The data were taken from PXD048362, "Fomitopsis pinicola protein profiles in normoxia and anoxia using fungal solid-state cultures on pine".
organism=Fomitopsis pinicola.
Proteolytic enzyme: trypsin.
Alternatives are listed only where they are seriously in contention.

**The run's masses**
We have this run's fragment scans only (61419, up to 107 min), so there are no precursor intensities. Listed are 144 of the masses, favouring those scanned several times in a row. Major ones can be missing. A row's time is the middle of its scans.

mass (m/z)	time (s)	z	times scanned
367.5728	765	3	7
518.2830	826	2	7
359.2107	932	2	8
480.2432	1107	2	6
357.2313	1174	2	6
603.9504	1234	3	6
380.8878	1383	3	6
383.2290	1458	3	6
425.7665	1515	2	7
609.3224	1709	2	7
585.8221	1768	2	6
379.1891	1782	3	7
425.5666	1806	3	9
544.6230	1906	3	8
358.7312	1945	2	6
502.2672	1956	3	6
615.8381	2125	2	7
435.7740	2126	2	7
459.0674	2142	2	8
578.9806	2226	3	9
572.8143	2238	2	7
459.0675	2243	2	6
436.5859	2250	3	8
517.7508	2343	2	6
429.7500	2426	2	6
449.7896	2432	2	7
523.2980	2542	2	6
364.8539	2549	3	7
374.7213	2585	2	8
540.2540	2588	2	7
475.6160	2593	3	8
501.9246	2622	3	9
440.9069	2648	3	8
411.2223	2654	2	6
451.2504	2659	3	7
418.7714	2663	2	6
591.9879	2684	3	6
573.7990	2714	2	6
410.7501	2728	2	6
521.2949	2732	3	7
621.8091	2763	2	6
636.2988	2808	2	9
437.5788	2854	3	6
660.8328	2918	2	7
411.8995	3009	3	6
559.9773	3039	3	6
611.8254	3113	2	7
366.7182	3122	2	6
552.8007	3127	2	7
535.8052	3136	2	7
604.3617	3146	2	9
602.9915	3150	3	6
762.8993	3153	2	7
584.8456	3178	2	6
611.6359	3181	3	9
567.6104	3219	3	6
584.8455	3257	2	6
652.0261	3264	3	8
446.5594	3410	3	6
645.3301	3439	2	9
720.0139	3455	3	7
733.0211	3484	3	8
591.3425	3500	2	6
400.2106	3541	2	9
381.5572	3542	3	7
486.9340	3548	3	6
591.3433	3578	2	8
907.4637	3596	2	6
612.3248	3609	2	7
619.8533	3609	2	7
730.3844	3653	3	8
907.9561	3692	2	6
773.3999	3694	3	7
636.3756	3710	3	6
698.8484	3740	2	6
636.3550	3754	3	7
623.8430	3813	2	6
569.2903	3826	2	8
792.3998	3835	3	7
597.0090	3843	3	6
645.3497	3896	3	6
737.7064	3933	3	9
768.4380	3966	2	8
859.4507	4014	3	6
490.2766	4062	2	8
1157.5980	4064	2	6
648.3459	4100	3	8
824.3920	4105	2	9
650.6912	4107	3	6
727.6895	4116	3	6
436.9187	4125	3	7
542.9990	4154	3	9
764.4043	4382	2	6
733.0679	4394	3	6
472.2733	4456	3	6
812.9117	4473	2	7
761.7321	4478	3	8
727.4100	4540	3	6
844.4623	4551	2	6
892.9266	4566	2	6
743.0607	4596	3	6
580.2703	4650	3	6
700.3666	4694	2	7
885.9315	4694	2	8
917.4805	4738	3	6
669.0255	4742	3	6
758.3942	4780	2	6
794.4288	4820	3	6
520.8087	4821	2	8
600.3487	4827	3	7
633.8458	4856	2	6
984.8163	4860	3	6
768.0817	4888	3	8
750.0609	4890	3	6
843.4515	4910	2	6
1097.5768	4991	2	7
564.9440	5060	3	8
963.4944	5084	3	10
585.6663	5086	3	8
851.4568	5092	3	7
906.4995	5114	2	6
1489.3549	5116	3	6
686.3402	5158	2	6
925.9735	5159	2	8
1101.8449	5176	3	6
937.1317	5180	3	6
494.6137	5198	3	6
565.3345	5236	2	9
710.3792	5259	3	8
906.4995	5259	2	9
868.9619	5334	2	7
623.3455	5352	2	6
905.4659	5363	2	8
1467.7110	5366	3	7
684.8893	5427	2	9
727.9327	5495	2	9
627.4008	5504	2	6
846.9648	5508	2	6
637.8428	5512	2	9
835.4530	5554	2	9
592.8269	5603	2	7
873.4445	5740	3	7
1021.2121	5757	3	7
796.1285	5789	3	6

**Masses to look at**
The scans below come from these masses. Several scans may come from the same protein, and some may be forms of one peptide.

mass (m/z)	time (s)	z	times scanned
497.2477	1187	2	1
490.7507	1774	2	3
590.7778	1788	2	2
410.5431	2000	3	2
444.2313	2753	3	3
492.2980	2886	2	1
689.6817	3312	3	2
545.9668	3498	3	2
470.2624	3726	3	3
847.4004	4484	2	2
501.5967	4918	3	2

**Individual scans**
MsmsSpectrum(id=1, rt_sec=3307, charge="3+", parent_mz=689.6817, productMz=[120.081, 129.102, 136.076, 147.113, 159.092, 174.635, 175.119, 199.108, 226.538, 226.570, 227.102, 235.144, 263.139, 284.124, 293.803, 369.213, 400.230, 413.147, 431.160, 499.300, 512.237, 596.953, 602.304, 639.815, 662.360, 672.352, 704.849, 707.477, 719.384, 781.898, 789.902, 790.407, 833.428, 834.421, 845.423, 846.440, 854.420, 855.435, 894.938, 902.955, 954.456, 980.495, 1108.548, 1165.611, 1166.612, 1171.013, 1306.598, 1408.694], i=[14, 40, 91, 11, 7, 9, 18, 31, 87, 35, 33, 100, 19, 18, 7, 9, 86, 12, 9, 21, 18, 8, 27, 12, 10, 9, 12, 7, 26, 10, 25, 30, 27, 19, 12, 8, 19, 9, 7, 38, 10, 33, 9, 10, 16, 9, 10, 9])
What each peak is: 175.12 = y1, 400.23 = y4, 499.30 = y5, 662.36 = y6, 719.38 = y7, 833.43 = y8, 980.50 = y9, 1165.61 = y11, 1408.69 = y13, 704.85 = y13^2, 789.90 = y15^2, 854.42 = y16^2, 902.96 = y17^2, 602.30 = y17^3, 263.14 = b2, 845.42 = y16-18^2, 235.14 = a2, 199.11 = internal-PE-28, 227.10 = internal-PE, 284.12 = internal-PEG, 512.24 = internal-PEGLD, 120.08 = immonium F, 136.08 = immonium Y, 790.41 = y15^2 M+1
What it could be:
- YVPEGLDQGKFNGYVPAGR | high
Protein: Fe2OG dioxygenase domain-containing protein (FOMPIDRAFT_1111223, S8FWI8, Fomitopsis schrenkii)

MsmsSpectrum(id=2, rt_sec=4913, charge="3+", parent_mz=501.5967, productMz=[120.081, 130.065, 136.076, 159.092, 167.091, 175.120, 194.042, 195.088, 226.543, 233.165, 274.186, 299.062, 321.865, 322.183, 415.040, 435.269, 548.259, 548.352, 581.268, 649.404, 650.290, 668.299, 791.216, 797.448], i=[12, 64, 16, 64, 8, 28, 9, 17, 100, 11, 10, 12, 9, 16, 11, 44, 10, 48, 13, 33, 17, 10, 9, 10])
What each peak is: 175.12 = y1, 322.18 = y2, 435.27 = y3, 548.35 = y4, 649.40 = y5, 195.09 = b2, 581.27 = b6, 668.30 = b7, 650.29 = b7-18, 167.09 = a2, 120.08 = immonium F, 159.09 = immonium W
What it could be:
- GHTDLGSWTLLFR | high
Protein: Fe2OG dioxygenase domain-containing protein (FOMPIDRAFT_1111223, S8FWI8, Fomitopsis schrenkii)

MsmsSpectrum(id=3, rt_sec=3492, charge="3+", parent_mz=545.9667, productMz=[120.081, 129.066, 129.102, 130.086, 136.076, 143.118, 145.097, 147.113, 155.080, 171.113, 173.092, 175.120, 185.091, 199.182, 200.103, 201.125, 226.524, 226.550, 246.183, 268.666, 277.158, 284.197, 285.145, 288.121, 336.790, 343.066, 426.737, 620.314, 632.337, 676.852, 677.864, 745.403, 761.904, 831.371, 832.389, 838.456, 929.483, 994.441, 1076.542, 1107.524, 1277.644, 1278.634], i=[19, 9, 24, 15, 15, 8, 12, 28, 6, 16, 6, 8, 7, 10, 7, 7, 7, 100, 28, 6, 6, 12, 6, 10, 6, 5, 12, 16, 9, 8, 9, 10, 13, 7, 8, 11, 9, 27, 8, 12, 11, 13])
What each peak is: 147.11 = y1, 246.18 = y2, 929.48 = y8, 1076.54 = y9, 620.31 = y10^2, 676.85 = y11^2, 761.90 = y13^2, 171.11 = b2, 284.20 = b3, 745.40 = b13^2, 129.10 = y1-18, 130.09 = y1-17, 143.12 = a2, 120.08 = immonium F, 136.08 = immonium Y
What it could be:
- LGLLYFSRPNNDVK | high
Protein: Fe2OG dioxygenase domain-containing protein (FOMPIDRAFT_1111223, S8FWI8, Fomitopsis schrenkii)

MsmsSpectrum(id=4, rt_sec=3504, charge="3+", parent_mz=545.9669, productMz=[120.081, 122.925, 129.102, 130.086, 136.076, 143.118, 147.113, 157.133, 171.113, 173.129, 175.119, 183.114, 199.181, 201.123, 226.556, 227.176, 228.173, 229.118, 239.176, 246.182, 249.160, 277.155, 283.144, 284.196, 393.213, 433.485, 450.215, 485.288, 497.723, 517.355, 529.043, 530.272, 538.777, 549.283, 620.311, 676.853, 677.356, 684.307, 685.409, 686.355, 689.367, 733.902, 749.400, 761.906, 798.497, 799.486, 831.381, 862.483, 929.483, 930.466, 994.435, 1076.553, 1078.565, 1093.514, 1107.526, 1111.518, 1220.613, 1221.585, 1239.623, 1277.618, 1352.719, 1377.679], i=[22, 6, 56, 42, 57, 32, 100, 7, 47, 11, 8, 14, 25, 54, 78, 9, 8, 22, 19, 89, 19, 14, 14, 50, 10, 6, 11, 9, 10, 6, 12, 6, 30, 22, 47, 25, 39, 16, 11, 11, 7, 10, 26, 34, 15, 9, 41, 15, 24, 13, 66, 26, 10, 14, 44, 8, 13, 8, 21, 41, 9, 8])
Same precursor as scan 3 and at about the same time. Shared peaks include scan 3's b3, y1, y2, y8, y9, y10^2, y11^2 and y13^2.
What each peak is: 147.11 = y1, 246.18 = y2, 686.36 = y6, 929.48 = y8, 1076.55 = y9, 538.78 = y9^2, 1239.62 = y10, 620.31 = y10^2, 676.85 = y11^2, 761.91 = y13^2, 171.11 = b2, 284.20 = b3, 129.10 = y1-18, 130.09 = y1-17, 228.17 = y2-18, 530.27 = y9-17^2, 143.12 = a2, 199.18 = internal-LL-28, 227.18 = internal-LL, 249.16 = internal-LY-28, 277.16 = internal-LY, 120.08 = immonium F, 136.08 = immonium Y, 677.36 = y11^2 M+1
What it could be:
- LGLLYFSRPNNDVK | high
Protein: Fe2OG dioxygenase domain-containing protein (FOMPIDRAFT_1111223, S8FWI8, Fomitopsis schrenkii)
Apparently also in the isolation window: EVLSIVM[Oxidation]QR (2+, m/z 545.80): 175.12 = y1, 229.12 = b2, 450.22 = y3, 549.28 = y4, 749.40 = y6, 862.48 = y7

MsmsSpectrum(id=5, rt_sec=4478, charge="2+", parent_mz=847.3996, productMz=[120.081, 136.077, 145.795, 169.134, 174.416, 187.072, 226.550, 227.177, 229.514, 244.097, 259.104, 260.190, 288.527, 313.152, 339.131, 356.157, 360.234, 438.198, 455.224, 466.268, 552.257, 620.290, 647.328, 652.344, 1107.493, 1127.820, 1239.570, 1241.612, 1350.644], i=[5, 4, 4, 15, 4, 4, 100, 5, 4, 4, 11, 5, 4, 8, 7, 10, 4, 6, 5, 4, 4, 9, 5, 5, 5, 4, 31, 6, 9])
What each peak is: 466.27 = y4, 652.34 = y5, 1239.57 = y10, 620.29 = y10^2, 259.10 = b3, 356.16 = b4, 455.22 = b5, 339.13 = b4-17, 438.20 = b5-17, 120.08 = immonium F
What it could be:
- SGNPVPTMEEWTFAK | fairly high
Protein: Fe2OG dioxygenase domain-containing protein (FOMPIDRAFT_1111223, S8FWI8, Fomitopsis schrenkii)

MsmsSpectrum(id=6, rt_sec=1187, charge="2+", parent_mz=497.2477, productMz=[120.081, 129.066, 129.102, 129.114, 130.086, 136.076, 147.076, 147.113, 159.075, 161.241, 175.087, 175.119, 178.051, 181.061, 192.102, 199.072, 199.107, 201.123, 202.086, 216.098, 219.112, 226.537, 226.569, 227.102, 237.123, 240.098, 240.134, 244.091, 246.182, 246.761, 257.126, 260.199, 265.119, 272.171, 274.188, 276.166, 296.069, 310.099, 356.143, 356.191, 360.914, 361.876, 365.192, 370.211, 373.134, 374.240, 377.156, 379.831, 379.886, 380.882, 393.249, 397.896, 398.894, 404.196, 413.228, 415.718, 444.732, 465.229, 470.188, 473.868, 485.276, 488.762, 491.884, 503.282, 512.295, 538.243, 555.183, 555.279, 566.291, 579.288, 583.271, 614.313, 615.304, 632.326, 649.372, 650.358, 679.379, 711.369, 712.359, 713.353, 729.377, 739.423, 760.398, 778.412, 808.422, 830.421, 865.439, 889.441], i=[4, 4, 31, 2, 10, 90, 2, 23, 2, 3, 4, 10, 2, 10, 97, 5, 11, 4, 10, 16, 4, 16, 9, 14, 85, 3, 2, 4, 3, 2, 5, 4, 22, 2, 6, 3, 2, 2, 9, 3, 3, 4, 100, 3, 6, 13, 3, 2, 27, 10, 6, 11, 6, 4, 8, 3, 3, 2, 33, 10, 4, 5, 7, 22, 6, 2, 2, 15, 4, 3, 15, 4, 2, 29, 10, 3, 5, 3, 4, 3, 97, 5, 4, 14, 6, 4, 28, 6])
What each peak is: 147.11 = y1, 260.20 = y2, 374.24 = y3, 503.28 = y4, 632.33 = y5, 729.38 = y6, 365.19 = y6^2, 830.42 = y7, 415.72 = y7^2, 265.12 = b2, 129.10 = y1-18, 130.09 = y1-17, 485.28 = y4-18, 614.31 = y5-18, 615.30 = y5-17, 711.37 = y6-18, 356.19 = y6-18^2, 237.12 = a2, 199.11 = internal-TP, 216.10 = internal-EN-28, 227.10 = internal-PE, 244.09 = internal-EN, 356.14 = internal-PEE, 373.13 = internal-EEN, 470.19 = internal-PEEN, 583.27 = internal-PEENI, 136.08 = immonium Y
What it could be:
- YTPEENIK | medium
- YTPEENLK | very low
These differ only by I and L, which have the same mass.
Protein: Fe2OG dioxygenase domain-containing protein (FOMPIDRAFT_1111223, S8FWI8, Fomitopsis schrenkii)

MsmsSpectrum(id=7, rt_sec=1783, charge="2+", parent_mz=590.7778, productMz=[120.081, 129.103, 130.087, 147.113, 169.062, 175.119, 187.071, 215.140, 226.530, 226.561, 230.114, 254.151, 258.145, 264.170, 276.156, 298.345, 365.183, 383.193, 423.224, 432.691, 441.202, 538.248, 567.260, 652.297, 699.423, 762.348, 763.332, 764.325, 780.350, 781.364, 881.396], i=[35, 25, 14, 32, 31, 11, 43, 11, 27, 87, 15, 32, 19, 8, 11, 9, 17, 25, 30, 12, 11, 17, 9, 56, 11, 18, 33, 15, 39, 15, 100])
What each peak is: 147.11 = y1, 276.16 = y2, 423.22 = y3, 538.25 = y4, 652.30 = y5, 780.35 = y6, 881.40 = y7, 441.20 = y7^2, 187.07 = b2, 129.10 = y1-18, 130.09 = y1-17, 258.15 = y2-18, 762.35 = y6-18, 763.33 = y6-17, 432.69 = y7-17^2, 169.06 = b2-18, 383.19 = b4-18, 215.14 = internal-IT, 230.11 = internal-TQ, 120.08 = immonium F
What it could be:
- EGITQNDFEK | high
Protein: Fe2OG dioxygenase domain-containing protein (FOMPIDRAFT_1111223, S8FWI8, Fomitopsis schrenkii)

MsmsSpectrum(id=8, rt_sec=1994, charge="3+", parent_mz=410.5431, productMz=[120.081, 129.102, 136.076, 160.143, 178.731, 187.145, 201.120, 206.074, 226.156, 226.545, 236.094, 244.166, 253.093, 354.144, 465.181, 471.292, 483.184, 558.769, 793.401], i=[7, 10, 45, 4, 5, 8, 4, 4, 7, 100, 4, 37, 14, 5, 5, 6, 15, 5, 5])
What each peak is: 244.17 = y2, 471.29 = y4, 253.09 = b2, 354.14 = b3, 483.18 = b4, 129.10 = y1-18, 226.16 = y2-18, 136.08 = immonium Y
What it could be:
- DHTEIYNIPK | high
Protein: Fe2OG dioxygenase domain-containing protein (FOMPIDRAFT_1111223, S8FWI8, Fomitopsis schrenkii)

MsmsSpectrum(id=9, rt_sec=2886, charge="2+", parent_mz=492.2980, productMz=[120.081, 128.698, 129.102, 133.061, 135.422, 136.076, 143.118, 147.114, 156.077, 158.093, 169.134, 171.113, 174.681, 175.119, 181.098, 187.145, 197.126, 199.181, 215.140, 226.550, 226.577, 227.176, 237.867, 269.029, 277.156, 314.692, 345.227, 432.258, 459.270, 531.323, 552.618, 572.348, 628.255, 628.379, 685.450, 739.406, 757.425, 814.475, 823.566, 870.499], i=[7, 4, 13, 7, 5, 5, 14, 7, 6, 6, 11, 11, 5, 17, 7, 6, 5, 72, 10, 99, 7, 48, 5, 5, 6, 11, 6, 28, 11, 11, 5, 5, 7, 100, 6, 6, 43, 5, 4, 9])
What each peak is: 175.12 = y1, 345.23 = y3, 432.26 = y4, 531.32 = y5, 628.38 = y6, 314.69 = y6^2, 757.43 = y7, 870.50 = y8, 227.18 = b2, 158.09 = y1-17, 739.41 = y7-18, 199.18 = a2, 143.12 = internal-GI-28, 171.11 = internal-GI
What it could be:
- LLEPVSGIR | high
Protein: Fe2OG dioxygenase domain-containing protein (FOMPIDRAFT_1111223, S8FWI8, Fomitopsis schrenkii)

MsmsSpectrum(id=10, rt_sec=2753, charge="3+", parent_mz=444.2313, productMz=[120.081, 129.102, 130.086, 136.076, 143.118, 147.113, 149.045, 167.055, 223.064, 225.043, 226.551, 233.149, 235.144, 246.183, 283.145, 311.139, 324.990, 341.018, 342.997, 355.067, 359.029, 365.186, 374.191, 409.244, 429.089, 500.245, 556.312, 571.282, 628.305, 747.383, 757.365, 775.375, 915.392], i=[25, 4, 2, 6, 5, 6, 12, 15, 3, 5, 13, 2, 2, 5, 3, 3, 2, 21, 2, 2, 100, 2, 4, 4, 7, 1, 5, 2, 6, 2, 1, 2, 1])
What each peak is: 147.11 = y1, 246.18 = y2, 409.24 = y3, 556.31 = y4, 571.28 = b5, 628.31 = b6, 775.38 = b7, 129.10 = y1-18, 130.09 = y1-17, 757.37 = b7-18, 143.12 = a2, 747.38 = a7, 500.25 = internal-VRED, 120.08 = immonium F, 136.08 = immonium Y
What it could be:
- AVREDGFFYVK | high
Protein: Fe2OG dioxygenase domain-containing protein (FOMPIDRAFT_1111223, S8FWI8, Fomitopsis schrenkii)

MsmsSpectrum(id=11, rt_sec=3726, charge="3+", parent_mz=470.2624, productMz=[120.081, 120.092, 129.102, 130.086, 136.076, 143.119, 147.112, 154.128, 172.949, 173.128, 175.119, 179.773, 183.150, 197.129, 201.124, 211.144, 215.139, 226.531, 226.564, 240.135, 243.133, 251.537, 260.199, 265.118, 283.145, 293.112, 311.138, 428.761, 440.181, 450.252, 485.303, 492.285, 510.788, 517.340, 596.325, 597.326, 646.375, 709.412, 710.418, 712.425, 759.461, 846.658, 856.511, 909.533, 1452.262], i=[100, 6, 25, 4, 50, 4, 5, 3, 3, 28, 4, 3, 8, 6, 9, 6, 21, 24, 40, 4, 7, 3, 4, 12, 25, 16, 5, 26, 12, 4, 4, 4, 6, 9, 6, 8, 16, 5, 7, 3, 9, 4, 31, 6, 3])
What each peak is: 147.11 = y1, 260.20 = y2, 517.34 = y4, 646.38 = y5, 759.46 = y6, 856.51 = y7, 428.76 = y7^2, 485.30 = y8^2, 311.14 = b2, 440.18 = b3, 129.10 = y1-18, 130.09 = y1-17, 283.15 = a2, 183.15 = internal-LP-28, 211.14 = internal-LP, 215.14 = internal-EL-28, 243.13 = internal-EL, 265.12 = internal-YE-28, 293.11 = internal-YE, 597.33 = internal-PLEEK, 120.08 = immonium F, 136.08 = immonium Y
What it could be:
- FYELPLEEKIK | high
Protein: Fe2OG dioxygenase domain-containing protein (FOMPIDRAFT_1111223, S8FWI8, Fomitopsis schrenkii)

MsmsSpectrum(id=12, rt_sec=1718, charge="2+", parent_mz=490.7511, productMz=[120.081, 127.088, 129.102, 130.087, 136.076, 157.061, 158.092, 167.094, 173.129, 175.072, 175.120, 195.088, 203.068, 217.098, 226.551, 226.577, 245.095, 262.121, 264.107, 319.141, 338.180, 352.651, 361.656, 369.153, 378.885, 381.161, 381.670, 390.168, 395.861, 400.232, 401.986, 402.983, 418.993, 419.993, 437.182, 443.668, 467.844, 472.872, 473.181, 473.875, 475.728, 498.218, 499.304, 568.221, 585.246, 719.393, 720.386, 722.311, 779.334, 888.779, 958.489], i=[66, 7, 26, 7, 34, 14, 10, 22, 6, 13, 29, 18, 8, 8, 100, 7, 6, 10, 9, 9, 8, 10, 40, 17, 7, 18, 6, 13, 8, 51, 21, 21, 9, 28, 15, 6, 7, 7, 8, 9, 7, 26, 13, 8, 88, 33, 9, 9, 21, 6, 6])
Relative to scan 1, this peptide measures about 1086.54 Da lighter. Recurring here: scan 1's y1, y4, y5 and y7.
What each peak is: 175.12 = y1, 400.23 = y4, 499.30 = y5, 719.39 = y7, 262.12 = b2, 319.14 = b3, 158.09 = y1-17, 245.10 = b2-17, 120.08 = immonium F, 136.08 = immonium Y
What it could be:
- FNGYVPAGR | high
Protein: Fe2OG dioxygenase domain-containing protein (FOMPIDRAFT_1111223, S8FWI8, Fomitopsis schrenkii)

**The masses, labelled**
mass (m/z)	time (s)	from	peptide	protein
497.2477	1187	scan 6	YTPEENIK (I or L uncertain)	Fe2OG dioxygenase domain-containing protein (S8FWI8)
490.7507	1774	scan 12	FNGYVPAGR	Fe2OG dioxygenase domain-containing protein (S8FWI8)
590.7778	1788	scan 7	EGITQNDFEK	Fe2OG dioxygenase domain-containing protein (S8FWI8)
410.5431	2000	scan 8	DHTEIYNIPK	Fe2OG dioxygenase domain-containing protein (S8FWI8)
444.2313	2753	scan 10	AVREDGFFYVK	Fe2OG dioxygenase domain-containing protein (S8FWI8)
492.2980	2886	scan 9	LLEPVSGIR	Fe2OG dioxygenase domain-containing protein (S8FWI8)
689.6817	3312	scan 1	YVPEGLDQGKFNGYVPAGR	Fe2OG dioxygenase domain-containing protein (S8FWI8)
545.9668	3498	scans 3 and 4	LGLLYFSRPNNDVK	Fe2OG dioxygenase domain-containing protein (S8FWI8)
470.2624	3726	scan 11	FYELPLEEKIK	Fe2OG dioxygenase domain-containing protein (S8FWI8)
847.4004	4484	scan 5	SGNPVPTMEEWTFAK	Fe2OG dioxygenase domain-containing protein (S8FWI8)
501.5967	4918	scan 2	GHTDLGSWTLLFR	Fe2OG dioxygenase domain-containing protein (S8FWI8)

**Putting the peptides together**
- Scans 1, 2, 3, 4, 5, 6, 7, 8, 9, 10, 11 and 12: 11 peptides of Fe2OG dioxygenase domain-containing protein (FOMPIDRAFT_1111223, S8FWI8, Fomitopsis schrenkii). These scans cover residues 50-60, 79-108, 110-128, 200-207, 215-227, 289-302 and 315-339 of its 381 residues.